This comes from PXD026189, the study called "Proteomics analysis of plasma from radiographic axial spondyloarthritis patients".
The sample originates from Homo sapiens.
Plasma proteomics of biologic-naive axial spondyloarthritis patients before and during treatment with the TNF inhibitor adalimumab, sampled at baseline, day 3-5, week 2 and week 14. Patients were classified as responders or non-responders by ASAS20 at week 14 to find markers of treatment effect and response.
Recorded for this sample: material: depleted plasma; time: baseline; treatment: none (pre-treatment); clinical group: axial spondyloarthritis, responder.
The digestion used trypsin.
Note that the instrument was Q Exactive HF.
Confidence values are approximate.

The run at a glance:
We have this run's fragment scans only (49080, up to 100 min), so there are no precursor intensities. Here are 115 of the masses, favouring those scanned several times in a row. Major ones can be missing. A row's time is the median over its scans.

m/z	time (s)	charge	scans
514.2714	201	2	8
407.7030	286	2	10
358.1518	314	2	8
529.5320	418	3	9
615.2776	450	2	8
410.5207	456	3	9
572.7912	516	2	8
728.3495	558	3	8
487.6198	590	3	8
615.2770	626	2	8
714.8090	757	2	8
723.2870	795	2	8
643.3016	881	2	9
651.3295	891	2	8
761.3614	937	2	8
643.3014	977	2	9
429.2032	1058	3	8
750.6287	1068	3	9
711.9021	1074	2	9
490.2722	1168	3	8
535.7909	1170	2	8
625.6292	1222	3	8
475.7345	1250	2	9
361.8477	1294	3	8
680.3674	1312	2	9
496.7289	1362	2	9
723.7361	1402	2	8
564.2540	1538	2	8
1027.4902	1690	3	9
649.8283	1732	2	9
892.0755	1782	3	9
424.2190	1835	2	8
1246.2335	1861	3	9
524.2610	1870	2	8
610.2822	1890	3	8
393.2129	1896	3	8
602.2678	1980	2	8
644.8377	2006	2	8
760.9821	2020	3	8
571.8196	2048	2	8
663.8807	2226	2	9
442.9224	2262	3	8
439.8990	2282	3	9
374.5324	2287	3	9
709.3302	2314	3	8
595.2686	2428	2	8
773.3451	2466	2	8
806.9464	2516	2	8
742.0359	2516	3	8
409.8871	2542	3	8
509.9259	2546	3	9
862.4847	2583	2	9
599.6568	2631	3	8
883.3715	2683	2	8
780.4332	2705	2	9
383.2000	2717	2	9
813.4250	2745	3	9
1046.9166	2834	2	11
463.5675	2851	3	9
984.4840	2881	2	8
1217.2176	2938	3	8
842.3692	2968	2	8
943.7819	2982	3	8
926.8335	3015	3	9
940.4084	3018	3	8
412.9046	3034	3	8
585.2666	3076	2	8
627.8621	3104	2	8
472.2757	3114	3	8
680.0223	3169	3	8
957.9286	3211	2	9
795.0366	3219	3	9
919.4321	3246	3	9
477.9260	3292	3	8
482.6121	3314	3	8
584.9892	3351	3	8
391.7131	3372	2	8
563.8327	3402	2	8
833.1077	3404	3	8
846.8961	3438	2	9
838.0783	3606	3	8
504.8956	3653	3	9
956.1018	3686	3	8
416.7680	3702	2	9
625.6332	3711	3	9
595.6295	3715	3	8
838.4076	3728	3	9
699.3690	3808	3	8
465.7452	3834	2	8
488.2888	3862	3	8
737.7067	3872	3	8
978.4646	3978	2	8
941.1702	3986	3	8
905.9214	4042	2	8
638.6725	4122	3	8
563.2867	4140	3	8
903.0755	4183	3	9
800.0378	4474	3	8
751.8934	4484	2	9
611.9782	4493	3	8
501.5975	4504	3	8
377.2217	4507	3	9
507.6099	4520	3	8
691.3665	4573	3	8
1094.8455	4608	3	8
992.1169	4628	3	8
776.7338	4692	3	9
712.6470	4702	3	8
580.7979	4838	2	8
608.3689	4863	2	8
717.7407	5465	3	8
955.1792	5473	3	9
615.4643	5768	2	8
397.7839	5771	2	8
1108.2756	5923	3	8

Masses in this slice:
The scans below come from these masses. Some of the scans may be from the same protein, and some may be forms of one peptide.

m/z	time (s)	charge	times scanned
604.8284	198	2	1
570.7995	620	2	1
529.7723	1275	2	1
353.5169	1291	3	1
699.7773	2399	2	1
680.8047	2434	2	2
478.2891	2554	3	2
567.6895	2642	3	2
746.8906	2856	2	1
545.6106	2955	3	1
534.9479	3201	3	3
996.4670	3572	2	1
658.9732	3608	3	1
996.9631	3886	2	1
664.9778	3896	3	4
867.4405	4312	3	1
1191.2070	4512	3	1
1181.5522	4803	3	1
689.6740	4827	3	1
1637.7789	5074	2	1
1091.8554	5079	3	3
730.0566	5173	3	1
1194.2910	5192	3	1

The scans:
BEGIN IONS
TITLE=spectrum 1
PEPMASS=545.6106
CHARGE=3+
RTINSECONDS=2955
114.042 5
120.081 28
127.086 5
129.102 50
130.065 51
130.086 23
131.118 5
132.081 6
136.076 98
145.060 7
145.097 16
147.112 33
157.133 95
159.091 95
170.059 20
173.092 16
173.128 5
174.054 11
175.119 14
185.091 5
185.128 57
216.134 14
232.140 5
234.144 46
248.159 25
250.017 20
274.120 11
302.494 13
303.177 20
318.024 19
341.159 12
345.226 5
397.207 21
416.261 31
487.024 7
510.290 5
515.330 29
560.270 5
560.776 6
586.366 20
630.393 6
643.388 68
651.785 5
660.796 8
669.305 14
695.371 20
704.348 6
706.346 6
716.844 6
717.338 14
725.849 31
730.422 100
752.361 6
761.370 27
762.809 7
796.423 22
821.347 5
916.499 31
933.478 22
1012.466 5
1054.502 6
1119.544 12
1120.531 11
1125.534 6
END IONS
Proposed peptide: LALW(+31.99)GEHTGQLYSK (very likely)
From: Apolipoprotein B-100 (APOB, P04114)
Ion assignments: {"y_1": 147.112, "y_2": 234.144, "y_3": 397.207, "y_4": 510.290, "y_6": 695.371, "y_7": 796.423, "y_8": 933.478, "y_10": 1119.544, "y_10²⁺": 560.270, "y_11²⁺": 669.305, "y_12²⁺": 725.849, "y_13²⁺": 761.370, "b_2": 185.128, "b_10": 1125.534, "y_1-H2O": 129.102, "y_1-NH3": 130.086, "y_2-H2O": 216.134, "y_11-NH3²⁺": 660.796, "y_12-H2O²⁺": 716.844, "y_12-NH3²⁺": 717.338, "y_13-H2O²⁺": 752.361, "a_2": 157.133, "immonium Y": 136.076, "immonium W": 159.091, "y_10²⁺ 13C": 560.776}

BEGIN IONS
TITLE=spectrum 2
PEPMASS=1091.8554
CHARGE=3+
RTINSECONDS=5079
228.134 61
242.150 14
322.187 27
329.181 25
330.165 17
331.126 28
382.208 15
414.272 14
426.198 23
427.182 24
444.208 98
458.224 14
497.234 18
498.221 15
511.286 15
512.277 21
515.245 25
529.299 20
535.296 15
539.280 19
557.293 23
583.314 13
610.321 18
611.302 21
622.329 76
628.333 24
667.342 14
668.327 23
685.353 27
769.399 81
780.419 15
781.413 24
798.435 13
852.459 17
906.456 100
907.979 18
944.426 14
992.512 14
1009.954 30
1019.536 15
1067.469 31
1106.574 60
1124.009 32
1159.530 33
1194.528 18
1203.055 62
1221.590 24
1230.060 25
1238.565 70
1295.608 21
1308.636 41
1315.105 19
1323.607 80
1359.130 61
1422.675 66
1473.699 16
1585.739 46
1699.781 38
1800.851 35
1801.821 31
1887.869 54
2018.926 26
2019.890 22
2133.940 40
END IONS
Proposed peptide: LNTDIAGLASAIDMSTNYNSDSLHFSNVFR (near certain)
From: Apolipoprotein B-100 (APOB, P04114)
Ion assignments: {"y_2": 322.187, "y_4": 535.296, "y_5": 622.329, "y_6": 769.399, "y_7": 906.456, "y_8": 1019.536, "y_9": 1106.574, "y_10": 1221.590, "y_10²⁺": 611.302, "y_11": 1308.636, "y_12": 1422.675, "y_13": 1585.739, "y_14": 1699.781, "y_15": 1800.851, "y_16": 1887.869, "y_16²⁺": 944.426, "y_17": 2018.926, "y_17²⁺": 1009.954, "y_18": 2133.940, "y_18²⁺": 1067.469, "y_19²⁺": 1124.009, "y_20²⁺": 1159.530, "y_21²⁺": 1203.055, "y_22²⁺": 1238.565, "y_24²⁺": 1323.607, "y_25²⁺": 1359.130, "b_2": 228.134, "b_3": 329.181, "b_4": 444.208, "b_5": 557.293, "b_6": 628.333, "b_7": 685.353, "b_8": 798.435, "y_21-NH3²⁺": 1194.528, "y_22-NH3²⁺": 1230.060, "y_24-NH3²⁺": 1315.105, "b_4-H2O": 426.198, "b_4-NH3": 427.182, "b_5-H2O": 539.280, "b_6-H2O": 610.321, "b_7-H2O": 667.342, "b_7-NH3": 668.327, "b_8-H2O": 780.419, "b_8-NH3": 781.413, "a_5": 529.299, "int IAG": 242.150, "int TDI": 330.165, "int NTD": 331.126}

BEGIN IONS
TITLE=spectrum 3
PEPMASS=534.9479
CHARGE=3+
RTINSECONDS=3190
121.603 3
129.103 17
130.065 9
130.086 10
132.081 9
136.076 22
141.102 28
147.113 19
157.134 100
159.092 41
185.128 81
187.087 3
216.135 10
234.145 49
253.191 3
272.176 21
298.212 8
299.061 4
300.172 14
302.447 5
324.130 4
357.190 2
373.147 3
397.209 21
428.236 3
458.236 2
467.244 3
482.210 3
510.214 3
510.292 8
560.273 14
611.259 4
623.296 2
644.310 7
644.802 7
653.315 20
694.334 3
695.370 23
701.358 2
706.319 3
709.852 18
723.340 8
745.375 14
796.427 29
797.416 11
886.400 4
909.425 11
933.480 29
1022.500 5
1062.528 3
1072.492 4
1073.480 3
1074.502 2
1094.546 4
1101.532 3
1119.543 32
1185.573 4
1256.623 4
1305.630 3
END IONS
Relative to scan 1, this peptide measures about 31.99 Da lighter. Recurring here: that scan's y_2, y_3, y_4, y_6, y_7, y_8, y_10 and y_10²⁺. Shifted by that mass, divided by the ion's charge: scan 1's y_11²⁺ to 653.315, y_12²⁺ to 709.852, y_13²⁺ to 745.375.
Proposed peptide: LALWGEHTGQLYSK (near certain)
From: Apolipoprotein B-100 (APOB, P04114)
Ion assignments: {"y_1": 147.113, "y_2": 234.145, "y_3": 397.209, "y_4": 510.292, "y_6": 695.370, "y_7": 796.427, "y_8": 933.480, "y_8²⁺": 467.244, "y_9": 1062.528, "y_10": 1119.543, "y_10²⁺": 560.273, "y_11": 1305.630, "y_11²⁺": 653.315, "y_12²⁺": 709.852, "y_13²⁺": 745.375, "b_2": 185.128, "b_3": 298.212, "y_1-H2O": 129.103, "y_1-NH3": 130.086, "y_2-H2O": 216.135, "y_8-H2O²⁺": 458.236, "y_10-H2O": 1101.532, "y_11-H2O²⁺": 644.310, "y_11-NH3²⁺": 644.802, "a_2": 157.134, "int LW-CO": 272.176, "int LW": 300.172, "int GEH": 324.130, "int LWG": 357.190, "int WGEH": 510.214, "immonium Y": 136.076, "immonium W": 159.092}

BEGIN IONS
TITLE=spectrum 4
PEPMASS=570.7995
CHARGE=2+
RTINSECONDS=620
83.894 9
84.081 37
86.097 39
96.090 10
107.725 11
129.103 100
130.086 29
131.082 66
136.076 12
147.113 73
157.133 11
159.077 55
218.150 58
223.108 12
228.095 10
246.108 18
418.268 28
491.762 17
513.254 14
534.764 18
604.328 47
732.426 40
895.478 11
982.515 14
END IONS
Proposed peptide: SASYKADTVAK (near certain)
From: Apolipoprotein B-100 (APOB, P04114)
Ion assignments: {"y_1": 147.113, "y_2": 218.150, "y_4": 418.268, "y_6": 604.328, "y_7": 732.426, "y_8": 895.478, "y_9": 982.515, "y_9²⁺": 491.762, "b_2": 159.077, "b_3": 246.108, "y_1-H2O": 129.103, "y_1-NH3": 130.086, "b_3-H2O": 228.095, "a_2": 131.082, "immonium K-NH3": 84.081, "immonium Y": 136.076}

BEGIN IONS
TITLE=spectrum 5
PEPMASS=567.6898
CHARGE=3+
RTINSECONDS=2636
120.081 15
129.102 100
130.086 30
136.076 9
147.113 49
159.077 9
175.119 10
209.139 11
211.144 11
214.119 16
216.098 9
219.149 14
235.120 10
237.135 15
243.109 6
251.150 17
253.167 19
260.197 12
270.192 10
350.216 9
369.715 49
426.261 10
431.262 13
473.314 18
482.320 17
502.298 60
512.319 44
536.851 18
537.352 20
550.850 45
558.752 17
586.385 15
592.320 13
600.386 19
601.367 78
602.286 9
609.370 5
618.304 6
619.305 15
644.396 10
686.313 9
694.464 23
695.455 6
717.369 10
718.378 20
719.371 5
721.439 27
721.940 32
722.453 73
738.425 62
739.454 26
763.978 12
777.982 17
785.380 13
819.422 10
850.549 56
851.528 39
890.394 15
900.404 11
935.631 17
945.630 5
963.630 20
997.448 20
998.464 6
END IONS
Proposed peptide: LRLEPLKLHVAGNLK (near certain)
From: Apolipoprotein B-100 (APOB, P04114)
Ion assignments: {"y_1": 147.113, "y_2": 260.197, "y_4": 431.262, "y_5": 502.298, "y_6": 601.367, "y_7": 738.425, "y_7²⁺": 369.715, "y_8²⁺": 426.261, "b_2": 270.192, "b_4": 512.319, "b_5": 609.370, "b_6": 722.453, "b_7": 850.549, "b_8": 963.630, "b_8²⁺": 482.320, "b_9²⁺": 550.850, "b_10²⁺": 600.386, "b_13²⁺": 721.439, "b_14²⁺": 777.982, "y_1-H2O": 129.102, "y_1-NH3": 130.086, "b_2-NH3": 253.167, "b_8-H2O": 945.630, "b_8-H2O²⁺": 473.314, "a_6": 694.464, "int HV-CO": 209.139, "int PL": 211.144, "int HV": 237.135, "int AGN": 243.109, "int LH": 251.150, "int LHV": 350.216, "b_13²⁺ 13C": 721.940}

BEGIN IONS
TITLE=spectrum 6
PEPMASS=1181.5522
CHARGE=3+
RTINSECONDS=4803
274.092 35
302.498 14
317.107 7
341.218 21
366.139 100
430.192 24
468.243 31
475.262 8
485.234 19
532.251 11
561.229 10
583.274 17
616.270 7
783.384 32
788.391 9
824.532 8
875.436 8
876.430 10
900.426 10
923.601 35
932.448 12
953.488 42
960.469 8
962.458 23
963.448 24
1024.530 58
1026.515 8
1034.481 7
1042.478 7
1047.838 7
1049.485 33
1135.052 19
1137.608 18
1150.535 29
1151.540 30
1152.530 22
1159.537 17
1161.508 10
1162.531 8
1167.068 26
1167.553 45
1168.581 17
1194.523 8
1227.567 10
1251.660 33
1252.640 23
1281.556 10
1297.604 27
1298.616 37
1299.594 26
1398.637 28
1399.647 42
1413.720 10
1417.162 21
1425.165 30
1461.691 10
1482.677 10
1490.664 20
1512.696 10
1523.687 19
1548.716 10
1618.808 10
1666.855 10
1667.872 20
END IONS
Proposed peptide: LSNDMM(+15.99)GSYAEMKFDHTNSLNIAGLSLDFSSK isolated at M+3 (long shot) / LSNDMMGSYAEM(+15.99)KFDHTNSLNIAGLSLDFSSK isolated at M+3 (long shot) / LSNDMM(+15.99)GSYAEMKFDHTNSLN(+0.98)IAGLSLDFSSK isolated at M+2 (long shot) / LSNDMM(+15.99)GSYAEMKFDHTN(+0.98)SLNIAGLSLDFSSK isolated at M+2 (long shot)
From: Apolipoprotein B-100 (APOB, P04114)
Ion assignments (best match): {"y_4": 468.243, "y_5": 583.274, "y_7": 783.384, "y_9": 953.488, "y_10": 1024.530, "y_11": 1137.608, "y_12": 1251.660, "y_16": 1666.855, "b_4": 430.192, "b_5": 561.229, "int SND": 317.107, "int LNI": 341.218, "y_16 13C": 1667.872}

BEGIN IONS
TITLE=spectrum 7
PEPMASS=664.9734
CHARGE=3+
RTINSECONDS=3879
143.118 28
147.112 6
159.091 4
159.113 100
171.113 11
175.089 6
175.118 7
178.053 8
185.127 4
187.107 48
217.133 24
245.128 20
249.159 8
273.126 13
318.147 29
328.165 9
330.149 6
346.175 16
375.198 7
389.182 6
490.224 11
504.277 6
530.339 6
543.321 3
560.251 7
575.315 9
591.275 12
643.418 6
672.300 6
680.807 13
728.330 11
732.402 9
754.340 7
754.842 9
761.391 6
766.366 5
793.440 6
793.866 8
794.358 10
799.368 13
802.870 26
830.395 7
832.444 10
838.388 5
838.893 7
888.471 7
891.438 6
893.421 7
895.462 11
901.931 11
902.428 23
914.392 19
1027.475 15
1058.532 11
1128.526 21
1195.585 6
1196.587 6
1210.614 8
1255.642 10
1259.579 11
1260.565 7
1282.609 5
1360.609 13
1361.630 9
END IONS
Proposed peptide: SVMAPFTMTIDAHTN(+0.98)GNGK (very likely)
From: Apolipoprotein B-100 (APOB, P04114)
Ion assignments: {"y_1": 147.112, "y_4": 375.198, "y_5": 490.224, "y_6": 591.275, "y_7": 728.330, "y_8": 799.368, "y_9": 914.392, "y_10": 1027.475, "y_11": 1128.526, "y_13": 1360.609, "y_13²⁺": 680.807, "y_14²⁺": 754.340, "y_15²⁺": 802.870, "b_2": 187.107, "b_3": 318.147, "b_4": 389.182, "y_13-NH3²⁺": 672.300, "y_15-H2O²⁺": 793.866, "y_15-NH3²⁺": 794.358, "a_2": 159.113, "int PF-CO": 217.133, "int PF": 245.128, "int PFT-H2O": 328.165, "int PFT": 346.175, "y_14²⁺ 13C": 754.842}

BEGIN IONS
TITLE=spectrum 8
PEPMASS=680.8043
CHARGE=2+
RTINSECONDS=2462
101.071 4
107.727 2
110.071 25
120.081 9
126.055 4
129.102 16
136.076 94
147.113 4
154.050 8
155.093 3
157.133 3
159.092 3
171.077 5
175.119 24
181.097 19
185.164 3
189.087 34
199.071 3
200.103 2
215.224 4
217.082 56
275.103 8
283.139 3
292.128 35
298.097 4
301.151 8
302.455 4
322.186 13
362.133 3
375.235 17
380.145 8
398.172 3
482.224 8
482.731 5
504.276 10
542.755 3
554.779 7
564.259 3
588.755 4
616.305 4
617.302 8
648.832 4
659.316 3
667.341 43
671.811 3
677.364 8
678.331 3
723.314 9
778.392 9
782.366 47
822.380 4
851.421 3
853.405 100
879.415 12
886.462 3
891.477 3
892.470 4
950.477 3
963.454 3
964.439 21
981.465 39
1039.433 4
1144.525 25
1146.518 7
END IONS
Proposed peptide: SEYQADYESLR (near certain)
From: Apolipoprotein B-100 (APOB, P04114)
Ion assignments: {"y_1": 175.119, "y_3": 375.235, "y_4": 504.276, "y_5": 667.341, "y_6": 782.366, "y_7": 853.405, "y_8": 981.465, "y_9": 1144.525, "b_2": 217.082, "b_3": 380.145, "y_8-H2O": 963.454, "y_8-NH3": 964.439, "y_9-NH3²⁺": 564.259, "b_2-H2O": 199.071, "b_3-H2O": 362.133, "a_2": 189.087, "int QA": 200.103, "int YQ": 292.128, "immonium Q": 101.071, "immonium Y": 136.076}

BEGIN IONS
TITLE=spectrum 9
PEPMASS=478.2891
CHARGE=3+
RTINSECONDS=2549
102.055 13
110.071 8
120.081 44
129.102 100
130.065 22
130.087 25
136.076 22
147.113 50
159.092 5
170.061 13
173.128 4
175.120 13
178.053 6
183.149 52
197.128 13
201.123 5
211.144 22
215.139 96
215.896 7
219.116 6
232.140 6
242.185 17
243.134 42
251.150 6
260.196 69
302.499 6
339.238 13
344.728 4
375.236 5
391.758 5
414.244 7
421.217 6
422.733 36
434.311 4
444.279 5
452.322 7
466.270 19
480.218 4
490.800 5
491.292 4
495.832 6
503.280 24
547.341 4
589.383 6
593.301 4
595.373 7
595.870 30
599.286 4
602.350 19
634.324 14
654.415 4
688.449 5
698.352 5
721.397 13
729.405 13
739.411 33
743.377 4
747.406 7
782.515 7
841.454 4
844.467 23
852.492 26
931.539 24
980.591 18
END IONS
Proposed peptide: LEPLKLHVAGN(+0.98)LK (near certain)
From: Apolipoprotein B-100 (APOB, P04114)
Ion assignments: {"y_1": 147.113, "y_2": 260.196, "y_5": 503.280, "y_6": 602.350, "y_7": 739.411, "y_8": 852.492, "y_9": 980.591, "y_9²⁺": 490.800, "y_10²⁺": 547.341, "y_11²⁺": 595.870, "b_2": 243.134, "y_1-H2O": 129.102, "y_1-NH3": 130.087, "y_2-H2O": 242.185, "a_2": 215.139, "int PL-CO": 183.149, "int PL": 211.144, "int LH": 251.150, "int PLK": 339.238, "int PLKL": 452.322, "int PLKLH": 589.383, "int PLKLHV": 688.449, "immonium E": 102.055, "immonium H": 110.071}

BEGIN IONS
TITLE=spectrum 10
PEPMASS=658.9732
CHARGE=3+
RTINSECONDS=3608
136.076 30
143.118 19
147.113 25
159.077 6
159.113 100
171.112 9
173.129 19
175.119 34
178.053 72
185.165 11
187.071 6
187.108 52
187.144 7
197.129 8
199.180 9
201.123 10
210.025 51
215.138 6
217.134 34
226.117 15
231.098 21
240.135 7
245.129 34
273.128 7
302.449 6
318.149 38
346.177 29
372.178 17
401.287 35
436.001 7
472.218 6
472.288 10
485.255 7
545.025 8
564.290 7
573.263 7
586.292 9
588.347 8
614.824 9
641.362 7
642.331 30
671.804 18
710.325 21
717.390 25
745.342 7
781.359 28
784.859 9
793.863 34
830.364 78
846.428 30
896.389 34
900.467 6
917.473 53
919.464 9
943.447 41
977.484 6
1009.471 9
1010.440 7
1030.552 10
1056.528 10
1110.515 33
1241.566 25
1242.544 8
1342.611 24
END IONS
Proposed peptide: SVMAPFTMTIDAHTN(-17.03)GNGK (long shot) / SVMAPFTMTIDAHTNGN(-17.03)GK (long shot)
From: Apolipoprotein B-100 (APOB, P04114), if the peptide is right
Ion assignments (best match): {"y_1": 147.113, "y_5": 472.218, "y_6": 573.263, "y_7": 710.325, "y_8": 781.359, "y_9": 896.389, "y_10": 1009.471, "y_11": 1110.515, "y_12": 1241.566, "y_13": 1342.611, "y_13²⁺": 671.804, "y_14²⁺": 745.342, "y_15²⁺": 793.863, "b_2": 187.108, "b_3": 318.149, "y_15-H2O²⁺": 784.859, "a_2": 159.113, "int PFT": 346.177}

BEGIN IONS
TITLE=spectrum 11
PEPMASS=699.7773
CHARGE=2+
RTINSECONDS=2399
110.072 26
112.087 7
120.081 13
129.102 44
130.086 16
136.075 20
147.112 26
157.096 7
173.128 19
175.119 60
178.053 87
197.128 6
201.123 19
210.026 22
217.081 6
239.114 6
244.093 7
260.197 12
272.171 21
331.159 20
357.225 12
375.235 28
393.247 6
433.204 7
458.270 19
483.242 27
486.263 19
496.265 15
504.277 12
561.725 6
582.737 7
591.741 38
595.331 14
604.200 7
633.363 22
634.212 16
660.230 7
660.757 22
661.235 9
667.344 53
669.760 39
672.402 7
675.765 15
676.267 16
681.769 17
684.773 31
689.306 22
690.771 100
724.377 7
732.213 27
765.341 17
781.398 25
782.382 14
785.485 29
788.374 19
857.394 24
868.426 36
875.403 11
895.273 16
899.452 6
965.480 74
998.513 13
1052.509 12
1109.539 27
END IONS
Proposed peptide: no peptide assigned

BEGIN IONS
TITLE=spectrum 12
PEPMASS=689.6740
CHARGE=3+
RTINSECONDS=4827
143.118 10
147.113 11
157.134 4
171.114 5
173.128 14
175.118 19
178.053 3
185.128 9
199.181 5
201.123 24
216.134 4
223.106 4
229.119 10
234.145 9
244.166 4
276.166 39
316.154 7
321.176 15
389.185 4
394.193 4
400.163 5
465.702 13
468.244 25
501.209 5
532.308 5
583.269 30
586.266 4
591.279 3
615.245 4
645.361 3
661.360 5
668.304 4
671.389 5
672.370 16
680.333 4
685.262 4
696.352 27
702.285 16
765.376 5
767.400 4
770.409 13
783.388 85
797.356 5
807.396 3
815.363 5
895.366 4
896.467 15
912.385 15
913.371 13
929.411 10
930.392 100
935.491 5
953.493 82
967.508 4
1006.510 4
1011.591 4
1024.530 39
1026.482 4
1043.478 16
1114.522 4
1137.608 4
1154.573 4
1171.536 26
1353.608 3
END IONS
Proposed peptide: FDHTNSLN(+0.98)IAGLSLDFSSK (near certain)
From: Apolipoprotein B-100 (APOB, P04114)
Ion assignments: {"y_1": 147.113, "y_2": 234.145, "y_3": 321.176, "y_4": 468.244, "y_5": 583.269, "y_6": 696.352, "y_7": 783.388, "y_8": 896.467, "y_9": 953.493, "y_10": 1024.530, "y_11": 1137.608, "b_3": 400.163, "b_4": 501.209, "b_5": 615.245, "b_6": 702.285, "b_7": 815.363, "b_8": 930.392, "b_8²⁺": 465.702, "b_9": 1043.478, "b_10": 1114.522, "b_11": 1171.536, "b_11²⁺": 586.266, "y_2-H2O": 216.134, "y_7-H2O": 765.376, "y_9-H2O": 935.491, "y_10-H2O": 1006.510, "b_6-NH3": 685.262, "b_7-H2O": 797.356, "b_8-H2O": 912.385, "b_8-NH3": 913.371, "int GL-CO": 143.118, "int IA-CO": 157.134, "int GL": 171.114, "int SL-CO": 173.128, "int IA": 185.128, "int SL": 201.123, "int LN(+0.98)": 229.119}

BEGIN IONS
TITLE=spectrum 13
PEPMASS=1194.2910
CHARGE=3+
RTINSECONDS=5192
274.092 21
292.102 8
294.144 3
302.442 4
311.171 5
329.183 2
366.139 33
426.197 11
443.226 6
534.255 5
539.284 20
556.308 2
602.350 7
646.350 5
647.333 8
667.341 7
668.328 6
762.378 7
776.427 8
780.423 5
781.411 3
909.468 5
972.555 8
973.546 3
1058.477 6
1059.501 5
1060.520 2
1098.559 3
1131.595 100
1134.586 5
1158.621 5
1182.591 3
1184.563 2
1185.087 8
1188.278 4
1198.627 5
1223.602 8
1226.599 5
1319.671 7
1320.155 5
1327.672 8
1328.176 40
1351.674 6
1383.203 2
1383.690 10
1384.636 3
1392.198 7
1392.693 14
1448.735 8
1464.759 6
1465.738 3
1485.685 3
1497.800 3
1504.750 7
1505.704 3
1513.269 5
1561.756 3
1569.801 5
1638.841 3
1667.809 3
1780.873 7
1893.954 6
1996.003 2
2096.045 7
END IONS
Proposed peptide: QTVNLQ(+0.98)LQPYSLVTTLNSDLKYNALDLTNN(+0.98)GK (likely) / QTVNLQ(+0.98)LQPYSLVTTLNSDLKYNALDLTN(+0.98)NGK (long shot)
From: Apolipoprotein B-100 (APOB, P04114)
Ion assignments (best match): {"y_5": 534.255, "y_6": 647.333, "y_10": 1060.520, "y_11": 1223.602, "y_12": 1351.674, "y_13": 1464.759, "y_16": 1780.873, "y_17": 1893.954, "y_19": 2096.045, "y_24²⁺": 1328.176, "y_25²⁺": 1392.198, "y_26²⁺": 1448.735, "y_27²⁺": 1513.269, "y_28²⁺": 1569.801, "b_3": 329.183, "b_4": 443.226, "b_5": 556.308, "y_14-H2O": 1561.756, "y_24-NH3²⁺": 1319.671, "y_25-H2O²⁺": 1383.203, "y_25-NH3²⁺": 1383.690, "y_27-NH3²⁺": 1504.750, "b_3-H2O": 311.171, "b_4-NH3": 426.197, "b_5-NH3": 539.284, "b_6-H2O": 667.341, "b_6-NH3": 668.328, "b_7-H2O": 780.423, "b_7-NH3": 781.411, "b_8-NH3": 909.468, "p-H2O³⁺": 1188.278, "y_25²⁺ 13C": 1392.693}

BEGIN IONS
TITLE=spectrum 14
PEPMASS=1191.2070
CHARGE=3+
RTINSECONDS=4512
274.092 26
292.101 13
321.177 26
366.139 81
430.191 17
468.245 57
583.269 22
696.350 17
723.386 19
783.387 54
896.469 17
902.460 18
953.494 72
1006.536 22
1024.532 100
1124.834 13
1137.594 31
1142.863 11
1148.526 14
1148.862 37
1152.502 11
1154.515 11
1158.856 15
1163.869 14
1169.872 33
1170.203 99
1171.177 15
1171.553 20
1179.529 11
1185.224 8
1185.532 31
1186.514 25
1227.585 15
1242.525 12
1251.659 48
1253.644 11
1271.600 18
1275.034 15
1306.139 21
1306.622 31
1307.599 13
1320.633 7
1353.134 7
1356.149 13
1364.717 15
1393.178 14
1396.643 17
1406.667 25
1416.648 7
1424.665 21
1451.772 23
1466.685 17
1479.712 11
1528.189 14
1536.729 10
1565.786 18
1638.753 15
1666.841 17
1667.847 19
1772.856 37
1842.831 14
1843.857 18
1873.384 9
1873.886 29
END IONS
Proposed peptide: LSNDMM(+31.99)GSYAEM(+15.99)KFDHTNSLNIAGLSLDFSSK (toss-up) / LSNDM(+31.99)MGSYAEM(+15.99)KFDHTNSLNIAGLSLDFSSK (long shot) / LSNDM(+31.99)M(+15.99)GSYAEMKFDHTNSLNIAGLSLDFSSK (long shot)
From: Apolipoprotein B-100 (APOB, P04114)
Ion assignments (best match): {"y_3": 321.177, "y_4": 468.245, "y_5": 583.269, "y_6": 696.350, "y_7": 783.387, "y_8": 896.469, "y_9": 953.494, "y_10": 1024.532, "y_11": 1137.594, "y_12": 1251.659, "y_13": 1364.717, "y_14": 1451.772, "y_15": 1565.786, "y_16": 1666.841, "y_17²⁺": 902.460, "y_26²⁺": 1424.665, "b_4": 430.191, "y_10-H2O": 1006.536, "p-CH4SO³⁺": 1169.872, "p-H2O³⁺": 1185.224, "p-NH3³⁺": 1185.532, "p-CH4SO³⁺ 13C": 1170.203, "y_16 13C": 1667.847}

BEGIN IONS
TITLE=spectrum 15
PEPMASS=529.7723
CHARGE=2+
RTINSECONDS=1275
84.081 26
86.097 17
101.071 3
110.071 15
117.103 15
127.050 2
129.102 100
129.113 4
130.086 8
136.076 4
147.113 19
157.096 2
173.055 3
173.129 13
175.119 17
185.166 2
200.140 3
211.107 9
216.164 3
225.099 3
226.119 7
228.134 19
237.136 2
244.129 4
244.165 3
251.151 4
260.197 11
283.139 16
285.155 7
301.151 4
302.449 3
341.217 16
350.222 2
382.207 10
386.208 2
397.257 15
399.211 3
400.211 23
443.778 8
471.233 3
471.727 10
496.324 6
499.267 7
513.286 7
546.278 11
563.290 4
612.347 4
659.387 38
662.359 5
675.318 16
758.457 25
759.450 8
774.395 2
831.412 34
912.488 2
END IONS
Proposed peptide: VQGVEFSHR (near certain)
From: Apolipoprotein B-100 (APOB, P04114)
Ion assignments: {"y_1": 175.119, "y_3": 399.211, "y_4": 546.278, "y_5": 675.318, "y_6": 774.395, "y_7": 831.412, "b_2": 228.134, "b_3": 285.155, "y_8-H2O²⁺": 471.233, "y_8-NH3²⁺": 471.727, "b_2-NH3": 211.107, "a_2": 200.140, "immonium Q": 101.071, "immonium H": 110.071, "immonium R": 129.113}

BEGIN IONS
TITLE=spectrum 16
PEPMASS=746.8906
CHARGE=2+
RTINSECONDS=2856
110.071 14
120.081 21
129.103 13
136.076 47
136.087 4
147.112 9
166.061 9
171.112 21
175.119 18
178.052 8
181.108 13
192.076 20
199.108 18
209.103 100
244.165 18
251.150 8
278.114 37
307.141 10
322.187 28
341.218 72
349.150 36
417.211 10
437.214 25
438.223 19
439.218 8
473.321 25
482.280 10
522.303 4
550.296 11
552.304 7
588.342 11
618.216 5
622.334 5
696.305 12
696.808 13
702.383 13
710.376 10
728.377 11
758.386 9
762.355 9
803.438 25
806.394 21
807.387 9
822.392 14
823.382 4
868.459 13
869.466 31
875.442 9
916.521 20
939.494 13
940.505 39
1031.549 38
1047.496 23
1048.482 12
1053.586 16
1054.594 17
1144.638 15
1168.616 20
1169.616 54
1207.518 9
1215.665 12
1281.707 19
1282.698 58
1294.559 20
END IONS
Proposed peptide: YNALDLTNN(+0.98)GKLR (near certain)
From: Apolipoprotein B-100 (APOB, P04114)
Ion assignments: {"y_1": 175.119, "y_4": 473.321, "y_5": 588.342, "y_6": 702.383, "y_7": 803.438, "y_8": 916.521, "y_9": 1031.549, "y_10": 1144.638, "y_11": 1215.665, "b_2": 278.114, "b_3": 349.150, "immonium Y": 136.076}

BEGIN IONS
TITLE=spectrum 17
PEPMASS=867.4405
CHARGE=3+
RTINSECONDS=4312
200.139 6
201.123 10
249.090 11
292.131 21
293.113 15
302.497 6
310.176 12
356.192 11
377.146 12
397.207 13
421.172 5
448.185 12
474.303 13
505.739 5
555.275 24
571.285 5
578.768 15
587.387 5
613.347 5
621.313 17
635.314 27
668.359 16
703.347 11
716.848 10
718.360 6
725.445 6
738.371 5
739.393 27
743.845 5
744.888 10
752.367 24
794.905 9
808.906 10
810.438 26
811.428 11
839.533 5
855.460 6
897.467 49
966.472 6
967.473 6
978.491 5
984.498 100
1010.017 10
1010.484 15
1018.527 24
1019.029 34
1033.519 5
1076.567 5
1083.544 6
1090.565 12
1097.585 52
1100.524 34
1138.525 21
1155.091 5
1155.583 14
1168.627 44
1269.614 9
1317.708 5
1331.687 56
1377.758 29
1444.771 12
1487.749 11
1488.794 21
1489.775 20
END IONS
Proposed peptide: GAYQ(+0.98)NNEIKHIYAISSAALSASYK (very likely)
From: Apolipoprotein B-100 (APOB, P04114)
Ion assignments: {"y_2": 310.176, "y_3": 397.207, "y_5": 555.275, "y_6": 668.359, "y_7": 739.393, "y_8": 810.438, "y_9": 897.467, "y_10": 984.498, "y_11": 1097.585, "y_12": 1168.627, "y_13": 1331.687, "y_14": 1444.771, "y_16²⁺": 855.460, "y_20²⁺": 1090.565, "y_21²⁺": 1155.091, "b_3": 292.131, "b_4": 421.172, "b_10²⁺": 578.768, "b_11": 1269.614, "b_11²⁺": 635.314, "b_12²⁺": 716.848, "b_13²⁺": 752.367, "b_14²⁺": 808.906, "y_10-H2O": 966.472, "y_10-NH3": 967.473, "b_10-H2O": 1138.525, "b_13-NH3²⁺": 743.845, "int IS": 201.123, "int YQ(+0.98)": 293.113}

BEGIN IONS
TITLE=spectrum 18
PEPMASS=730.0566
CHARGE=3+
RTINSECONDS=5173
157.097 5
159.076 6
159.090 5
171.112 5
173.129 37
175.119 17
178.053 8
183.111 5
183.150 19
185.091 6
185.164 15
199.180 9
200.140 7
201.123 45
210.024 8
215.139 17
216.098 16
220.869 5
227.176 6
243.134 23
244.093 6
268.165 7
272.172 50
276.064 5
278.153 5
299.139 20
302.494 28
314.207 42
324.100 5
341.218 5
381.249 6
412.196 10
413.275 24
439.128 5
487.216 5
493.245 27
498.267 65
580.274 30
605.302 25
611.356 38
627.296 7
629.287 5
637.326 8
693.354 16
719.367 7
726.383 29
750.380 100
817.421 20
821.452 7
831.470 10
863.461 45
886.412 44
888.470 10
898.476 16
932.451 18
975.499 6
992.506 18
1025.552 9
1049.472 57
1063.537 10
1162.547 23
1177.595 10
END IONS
Proposed peptide: SLLVLENELNAELGLSGASMK (near certain)
From: Apolipoprotein B-100 (APOB, P04114)
Ion assignments: {"y_2": 278.153, "y_5": 493.245, "y_6": 580.274, "y_7": 693.354, "y_8": 750.380, "y_9": 863.461, "y_10": 992.506, "y_11": 1063.537, "y_12": 1177.595, "b_2": 201.123, "b_3": 314.207, "b_4": 413.275, "b_8": 898.476, "y_13-NH3²⁺": 637.326, "b_2-H2O": 183.111, "a_2": 173.129, "int SGA": 216.098}

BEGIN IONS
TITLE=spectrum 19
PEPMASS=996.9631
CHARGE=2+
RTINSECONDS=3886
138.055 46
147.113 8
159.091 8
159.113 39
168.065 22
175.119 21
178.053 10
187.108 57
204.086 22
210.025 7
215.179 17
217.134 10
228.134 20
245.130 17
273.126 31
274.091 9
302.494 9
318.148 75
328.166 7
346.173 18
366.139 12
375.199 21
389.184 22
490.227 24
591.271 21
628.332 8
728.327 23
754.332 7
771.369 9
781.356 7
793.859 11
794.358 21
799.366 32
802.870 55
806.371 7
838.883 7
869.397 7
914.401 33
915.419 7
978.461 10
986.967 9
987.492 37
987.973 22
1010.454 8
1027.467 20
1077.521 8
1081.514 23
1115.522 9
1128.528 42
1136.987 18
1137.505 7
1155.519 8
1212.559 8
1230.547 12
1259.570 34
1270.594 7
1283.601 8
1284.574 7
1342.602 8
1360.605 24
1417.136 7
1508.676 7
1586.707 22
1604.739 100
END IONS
The same neutral mass as scan 7, at another charge and at about the same time. The peaks in common include that scan's y_7, y_8, y_9, y_10, y_11, y_13, y_14²⁺ and y_15²⁺.
Proposed peptide: SVMAPFTMTIDAHTN(+0.98)GNGK (near certain)
From: Apolipoprotein B-100 (APOB, P04114)
Ion assignments: {"y_1": 147.113, "y_4": 375.199, "y_5": 490.227, "y_6": 591.271, "y_7": 728.327, "y_8": 799.366, "y_9": 914.401, "y_10": 1027.467, "y_11": 1128.528, "y_12": 1259.570, "y_13": 1360.605, "y_14²⁺": 754.332, "y_15": 1604.739, "y_15²⁺": 802.870, "b_2": 187.108, "b_3": 318.148, "b_4": 389.184, "y_8-H2O": 781.356, "y_10-NH3": 1010.454, "y_13-H2O": 1342.602, "y_15-H2O": 1586.707, "y_15-H2O²⁺": 793.859, "y_15-NH3²⁺": 794.358, "a_2": 159.113, "int PF-CO": 217.134, "int PF": 245.130, "int PFT-H2O": 328.166, "int PFT": 346.173}

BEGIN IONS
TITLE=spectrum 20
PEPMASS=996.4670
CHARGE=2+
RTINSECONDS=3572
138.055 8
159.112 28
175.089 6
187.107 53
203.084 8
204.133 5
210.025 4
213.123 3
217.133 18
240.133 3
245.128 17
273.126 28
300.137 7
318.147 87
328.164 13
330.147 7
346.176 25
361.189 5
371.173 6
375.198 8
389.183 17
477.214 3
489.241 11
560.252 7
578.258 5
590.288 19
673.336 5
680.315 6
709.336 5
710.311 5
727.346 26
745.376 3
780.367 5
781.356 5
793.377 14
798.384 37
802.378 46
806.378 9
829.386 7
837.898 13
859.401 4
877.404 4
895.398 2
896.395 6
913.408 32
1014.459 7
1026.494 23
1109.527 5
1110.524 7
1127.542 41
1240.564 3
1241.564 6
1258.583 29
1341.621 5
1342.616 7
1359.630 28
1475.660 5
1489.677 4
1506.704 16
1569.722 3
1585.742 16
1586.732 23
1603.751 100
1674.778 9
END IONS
Relative to scan 7, the neutral mass is about 0.98 Da lighter. Shared peaks include that scan's b_2, b_3, b_4 and y_4. Shifted by that mass: that scan's y_5 to 489.241, y_6 to 590.288, y_7 to 727.346, y_8 to 798.384, y_9 to 913.408.
Proposed peptide: SVMAPFTMTIDAHTNGNGK (near certain)
From: Apolipoprotein B-100 (APOB, P04114)
Ion assignments: {"y_2": 204.133, "y_4": 375.198, "y_5": 489.241, "y_6": 590.288, "y_7": 727.346, "y_8": 798.384, "y_9": 913.408, "y_10": 1026.494, "y_11": 1127.542, "y_12": 1258.583, "y_13": 1359.630, "y_13²⁺": 680.315, "y_14": 1506.704, "y_15": 1603.751, "y_15²⁺": 802.378, "b_2": 187.107, "b_3": 318.147, "b_4": 389.183, "y_7-H2O": 709.336, "y_8-H2O": 780.367, "y_8-NH3": 781.356, "y_9-H2O": 895.398, "y_11-H2O": 1109.527, "y_11-NH3": 1110.524, "y_12-H2O": 1240.564, "y_12-NH3": 1241.564, "y_13-H2O": 1341.621, "y_14-NH3": 1489.677, "y_15-H2O": 1585.742, "y_15-NH3": 1586.732, "y_15-H2O²⁺": 793.377, "b_3-H2O": 300.137, "b_4-H2O": 371.173, "a_2": 159.112, "a_4": 361.189, "int MA-CO": 175.089, "int MA": 203.084, "int PF-CO": 217.133, "int PF": 245.128, "int PFT-H2O": 328.164, "int PFT": 346.176, "int PFTM": 477.214, "y_13-H2O 13C": 1342.616}

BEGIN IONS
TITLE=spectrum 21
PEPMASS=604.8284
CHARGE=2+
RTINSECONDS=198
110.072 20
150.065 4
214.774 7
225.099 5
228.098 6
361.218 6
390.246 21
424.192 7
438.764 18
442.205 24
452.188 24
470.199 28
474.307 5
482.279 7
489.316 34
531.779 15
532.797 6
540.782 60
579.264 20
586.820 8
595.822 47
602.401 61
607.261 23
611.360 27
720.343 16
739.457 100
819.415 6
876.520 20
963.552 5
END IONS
Proposed peptide: GSTSHHLVSRK (near certain)
From: Apolipoprotein B-100 (APOB, P04114)
Ion assignments: {"y_3": 390.246, "y_4": 489.316, "y_5": 602.401, "y_6": 739.457, "y_7": 876.520, "y_7²⁺": 438.764, "y_8": 963.552, "y_8²⁺": 482.279, "y_9²⁺": 532.797, "b_5": 470.199, "b_6": 607.261, "b_7": 720.343, "b_8": 819.415, "b_10²⁺": 531.779, "b_3-H2O": 228.098, "b_5-H2O": 452.188, "a_5": 442.205, "a_6": 579.264, "p-H2O²⁺": 595.822, "int SH": 225.099, "immonium H": 110.072}

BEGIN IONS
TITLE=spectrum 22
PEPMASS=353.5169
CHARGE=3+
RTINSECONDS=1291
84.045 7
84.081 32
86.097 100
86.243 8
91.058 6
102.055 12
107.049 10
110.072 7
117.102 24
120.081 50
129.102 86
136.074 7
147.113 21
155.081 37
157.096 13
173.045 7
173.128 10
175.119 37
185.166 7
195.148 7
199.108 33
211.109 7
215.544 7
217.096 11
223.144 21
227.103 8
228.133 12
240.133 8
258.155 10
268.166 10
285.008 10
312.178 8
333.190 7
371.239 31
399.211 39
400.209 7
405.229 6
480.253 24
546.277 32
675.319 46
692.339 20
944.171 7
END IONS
The same neutral mass as scan 15, in a different charge state and at about the same time. The peaks in common include that scan's b_2, y_1, y_3, y_4 and y_5.
Proposed peptide: VQGVEFSHR (near certain)
From: Apolipoprotein B-100 (APOB, P04114)
Ion assignments: {"y_1": 175.119, "y_2": 312.178, "y_3": 399.211, "y_4": 546.277, "y_5": 675.319, "b_2": 228.133, "b_2-NH3": 211.109, "immonium E-H2O": 84.045, "immonium E": 102.055, "immonium H": 110.072, "immonium F": 120.081}

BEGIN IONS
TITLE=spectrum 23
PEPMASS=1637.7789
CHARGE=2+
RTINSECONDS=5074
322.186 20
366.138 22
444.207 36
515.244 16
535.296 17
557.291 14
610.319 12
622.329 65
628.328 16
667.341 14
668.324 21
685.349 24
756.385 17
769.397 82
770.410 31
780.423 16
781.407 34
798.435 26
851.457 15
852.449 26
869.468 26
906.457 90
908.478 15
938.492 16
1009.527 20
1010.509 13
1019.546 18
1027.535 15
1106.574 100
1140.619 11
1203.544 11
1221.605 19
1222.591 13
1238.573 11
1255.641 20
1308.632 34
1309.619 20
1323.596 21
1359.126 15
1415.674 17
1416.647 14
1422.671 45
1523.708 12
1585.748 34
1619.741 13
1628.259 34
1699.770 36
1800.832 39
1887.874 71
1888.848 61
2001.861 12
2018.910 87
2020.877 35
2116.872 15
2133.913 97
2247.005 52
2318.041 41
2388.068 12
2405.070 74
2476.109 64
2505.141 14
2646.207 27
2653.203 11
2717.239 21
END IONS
Proposed peptide: LNTDIAGLASAIDMSTNYNSDSLHFSNVFR isolated at M+1 (near certain)
From: Apolipoprotein B-100 (APOB, P04114)
Ion assignments: {"y_2": 322.186, "y_4": 535.296, "y_5": 622.329, "y_6": 769.397, "y_7": 906.457, "y_8": 1019.546, "y_9": 1106.574, "y_10": 1221.605, "y_11": 1308.632, "y_12": 1422.671, "y_13": 1585.748, "y_14": 1699.770, "y_15": 1800.832, "y_16": 1887.874, "y_17": 2018.910, "y_18": 2133.913, "y_19": 2247.005, "y_20": 2318.041, "y_21": 2405.070, "y_22": 2476.109, "y_22²⁺": 1238.573, "y_24": 2646.207, "y_24²⁺": 1323.596, "y_25": 2717.239, "y_25²⁺": 1359.126, "y_26²⁺": 1415.674, "y_28²⁺": 1523.708, "b_4": 444.207, "b_5": 557.291, "b_6": 628.328, "b_7": 685.349, "b_8": 798.435, "b_9": 869.468, "b_11": 1027.535, "b_12": 1140.619, "b_13": 1255.641, "b_24": 2505.141, "y_17-NH3": 2001.861, "y_18-NH3": 2116.872, "y_21-NH3": 2388.068, "b_6-H2O": 610.319, "b_7-H2O": 667.341, "b_7-NH3": 668.324, "b_8-H2O": 780.423, "b_8-NH3": 781.407, "b_9-H2O": 851.457, "b_9-NH3": 852.449, "b_10-H2O": 938.492, "b_11-H2O": 1009.527, "b_11-NH3": 1010.509, "p-H2O²⁺": 1628.259}

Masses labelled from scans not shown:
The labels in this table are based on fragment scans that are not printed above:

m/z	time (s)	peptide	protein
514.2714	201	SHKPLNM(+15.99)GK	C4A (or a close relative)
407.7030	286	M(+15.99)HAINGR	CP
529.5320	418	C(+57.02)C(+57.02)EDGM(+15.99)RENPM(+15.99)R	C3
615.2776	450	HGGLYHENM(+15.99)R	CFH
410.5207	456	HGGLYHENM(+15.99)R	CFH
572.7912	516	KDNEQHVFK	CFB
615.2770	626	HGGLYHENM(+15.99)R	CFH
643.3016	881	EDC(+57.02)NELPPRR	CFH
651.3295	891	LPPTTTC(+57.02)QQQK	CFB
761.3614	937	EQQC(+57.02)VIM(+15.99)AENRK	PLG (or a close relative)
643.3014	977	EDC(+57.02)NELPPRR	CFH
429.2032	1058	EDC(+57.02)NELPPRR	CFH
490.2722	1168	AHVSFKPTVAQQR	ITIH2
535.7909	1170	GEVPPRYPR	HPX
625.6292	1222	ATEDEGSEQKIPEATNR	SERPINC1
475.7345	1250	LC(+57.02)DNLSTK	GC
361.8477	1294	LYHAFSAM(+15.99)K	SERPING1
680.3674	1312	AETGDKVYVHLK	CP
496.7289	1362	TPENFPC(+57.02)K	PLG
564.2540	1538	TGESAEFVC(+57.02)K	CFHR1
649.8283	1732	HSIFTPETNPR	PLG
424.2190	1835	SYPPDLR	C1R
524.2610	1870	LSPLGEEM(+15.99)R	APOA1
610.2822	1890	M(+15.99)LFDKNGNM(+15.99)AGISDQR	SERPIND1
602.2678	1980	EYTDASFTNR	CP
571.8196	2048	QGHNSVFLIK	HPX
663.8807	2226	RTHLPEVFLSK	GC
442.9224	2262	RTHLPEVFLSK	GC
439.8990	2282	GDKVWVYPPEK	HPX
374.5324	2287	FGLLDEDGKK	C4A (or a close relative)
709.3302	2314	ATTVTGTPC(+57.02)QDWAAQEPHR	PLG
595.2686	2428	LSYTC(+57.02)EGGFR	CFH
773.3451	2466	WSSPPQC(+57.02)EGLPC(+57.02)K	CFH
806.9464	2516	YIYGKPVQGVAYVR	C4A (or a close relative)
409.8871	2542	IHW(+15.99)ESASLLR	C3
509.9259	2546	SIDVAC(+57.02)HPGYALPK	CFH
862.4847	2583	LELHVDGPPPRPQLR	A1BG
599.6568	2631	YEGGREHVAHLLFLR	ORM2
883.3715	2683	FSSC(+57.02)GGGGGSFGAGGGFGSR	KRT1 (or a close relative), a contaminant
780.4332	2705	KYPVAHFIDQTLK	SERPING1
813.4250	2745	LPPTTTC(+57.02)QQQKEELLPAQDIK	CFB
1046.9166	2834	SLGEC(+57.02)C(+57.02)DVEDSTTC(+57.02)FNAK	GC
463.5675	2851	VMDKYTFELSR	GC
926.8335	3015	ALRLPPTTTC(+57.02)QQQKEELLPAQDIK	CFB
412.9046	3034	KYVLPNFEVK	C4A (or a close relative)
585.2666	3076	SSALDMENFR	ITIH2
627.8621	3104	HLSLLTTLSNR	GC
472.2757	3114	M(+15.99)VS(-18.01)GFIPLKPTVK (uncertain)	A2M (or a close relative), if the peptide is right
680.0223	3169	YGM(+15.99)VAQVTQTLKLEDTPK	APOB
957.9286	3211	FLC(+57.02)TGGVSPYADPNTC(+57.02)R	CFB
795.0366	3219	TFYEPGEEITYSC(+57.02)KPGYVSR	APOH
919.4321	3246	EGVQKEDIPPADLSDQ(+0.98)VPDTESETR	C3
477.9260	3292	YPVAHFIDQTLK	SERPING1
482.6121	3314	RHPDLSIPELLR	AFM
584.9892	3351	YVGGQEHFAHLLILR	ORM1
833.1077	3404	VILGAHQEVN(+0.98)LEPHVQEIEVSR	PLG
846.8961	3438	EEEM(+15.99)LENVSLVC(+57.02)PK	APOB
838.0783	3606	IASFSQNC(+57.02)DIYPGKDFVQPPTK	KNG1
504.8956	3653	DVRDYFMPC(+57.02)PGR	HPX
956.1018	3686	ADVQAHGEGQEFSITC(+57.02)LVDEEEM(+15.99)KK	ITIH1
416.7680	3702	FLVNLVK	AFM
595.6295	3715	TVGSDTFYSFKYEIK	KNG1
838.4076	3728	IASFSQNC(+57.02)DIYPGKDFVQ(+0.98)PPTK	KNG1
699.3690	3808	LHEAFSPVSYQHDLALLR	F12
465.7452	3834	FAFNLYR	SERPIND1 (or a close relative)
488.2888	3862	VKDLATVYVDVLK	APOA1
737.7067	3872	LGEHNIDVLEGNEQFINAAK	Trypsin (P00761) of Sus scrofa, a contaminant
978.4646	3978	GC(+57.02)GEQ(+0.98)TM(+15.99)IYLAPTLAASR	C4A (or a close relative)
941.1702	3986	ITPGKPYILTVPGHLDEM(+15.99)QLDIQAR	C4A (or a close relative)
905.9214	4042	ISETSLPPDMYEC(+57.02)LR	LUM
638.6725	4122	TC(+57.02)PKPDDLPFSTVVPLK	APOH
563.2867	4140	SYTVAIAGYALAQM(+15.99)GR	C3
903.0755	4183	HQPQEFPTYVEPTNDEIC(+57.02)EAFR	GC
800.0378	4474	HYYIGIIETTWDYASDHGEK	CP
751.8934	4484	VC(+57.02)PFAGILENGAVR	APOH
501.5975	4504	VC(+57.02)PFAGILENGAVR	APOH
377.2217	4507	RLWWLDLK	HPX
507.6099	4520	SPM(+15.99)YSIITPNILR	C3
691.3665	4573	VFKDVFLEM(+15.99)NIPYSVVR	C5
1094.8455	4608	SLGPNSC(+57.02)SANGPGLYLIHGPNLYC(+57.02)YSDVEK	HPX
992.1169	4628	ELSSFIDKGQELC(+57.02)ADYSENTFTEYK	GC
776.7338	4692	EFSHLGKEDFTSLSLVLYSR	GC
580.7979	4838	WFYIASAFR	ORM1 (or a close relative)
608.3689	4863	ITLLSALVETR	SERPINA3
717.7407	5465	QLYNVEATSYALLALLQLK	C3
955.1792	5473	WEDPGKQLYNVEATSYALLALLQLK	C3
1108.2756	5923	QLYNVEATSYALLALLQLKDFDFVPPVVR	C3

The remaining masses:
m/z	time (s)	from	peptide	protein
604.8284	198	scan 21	GSTSHHLVSRK	APOB
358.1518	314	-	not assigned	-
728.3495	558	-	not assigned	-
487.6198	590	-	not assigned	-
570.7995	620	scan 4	SASYKADTVAK	APOB
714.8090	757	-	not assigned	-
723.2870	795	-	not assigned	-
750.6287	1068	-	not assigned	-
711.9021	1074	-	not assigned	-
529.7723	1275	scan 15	VQGVEFSHR	APOB
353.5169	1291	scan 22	VQGVEFSHR	APOB
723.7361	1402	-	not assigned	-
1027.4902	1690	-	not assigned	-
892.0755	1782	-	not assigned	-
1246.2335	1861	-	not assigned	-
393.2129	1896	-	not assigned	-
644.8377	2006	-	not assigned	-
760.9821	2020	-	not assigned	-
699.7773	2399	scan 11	not assigned	-
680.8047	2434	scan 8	SEYQADYESLR	APOB
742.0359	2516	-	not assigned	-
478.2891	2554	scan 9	LEPLKLHVAGN(+0.98)LK	APOB
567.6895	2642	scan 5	LRLEPLKLHVAGNLK	APOB
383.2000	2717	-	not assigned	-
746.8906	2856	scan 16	YNALDLTNN(+0.98)GKLR	APOB
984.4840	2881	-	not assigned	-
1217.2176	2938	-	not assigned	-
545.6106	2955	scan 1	LALW(+31.99)GEHTGQLYSK	APOB
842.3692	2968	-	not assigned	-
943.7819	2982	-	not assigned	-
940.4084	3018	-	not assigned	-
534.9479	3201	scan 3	LALWGEHTGQLYSK	APOB
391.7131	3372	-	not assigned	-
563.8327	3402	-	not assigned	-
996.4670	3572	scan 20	SVMAPFTMTIDAHTNGNGK	APOB
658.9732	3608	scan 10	SVMAPFTMTIDAHTN(-17.03)GNGK (only a guess)	APOB, if the peptide is right
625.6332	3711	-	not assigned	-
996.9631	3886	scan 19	SVMAPFTMTIDAHTN(+0.98)GNGK	APOB
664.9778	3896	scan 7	SVMAPFTMTIDAHTN(+0.98)GNGK	APOB
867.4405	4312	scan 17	GAYQ(+0.98)NNEIKHIYAISSAALSASYK	APOB
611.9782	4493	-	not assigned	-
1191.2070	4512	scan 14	LSNDMM(+31.99)GSYAEM(+15.99)KFDHTNSLNIAGLSLDFSSK (site uncertain)	APOB
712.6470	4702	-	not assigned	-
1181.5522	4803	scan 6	LSNDMM(+15.99)GSYAEMKFDHTNSLNIAGLSLDFSSK isolated at M+3 (modification uncertain)	APOB
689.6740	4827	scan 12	FDHTNSLN(+0.98)IAGLSLDFSSK	APOB
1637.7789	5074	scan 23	LNTDIAGLASAIDMSTNYNSDSLHFSNVFR isolated at M+1	APOB
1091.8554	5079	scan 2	LNTDIAGLASAIDMSTNYNSDSLHFSNVFR	APOB
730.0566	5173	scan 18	SLLVLENELNAELGLSGASMK	APOB
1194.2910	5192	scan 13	QTVNLQ(+0.98)LQPYSLVTTLNSDLKYNALDLTNN(+0.98)GK (site uncertain)	APOB
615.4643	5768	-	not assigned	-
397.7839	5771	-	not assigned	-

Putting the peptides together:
- Scans 1, 2, 3, 4, 5, 6, 7, 8, 9, 12, 13, 14, 15, 16, 17, 18, 19, 20, 21, 22 and 23: 15 peptides of Apolipoprotein B-100 (APOB, P04114). These scans cover residues 1600-1610, 1663-1683, 1738-1769, 1782-1930 and 1948-1958 of its 4563 residues. Scan 10 may belong here too.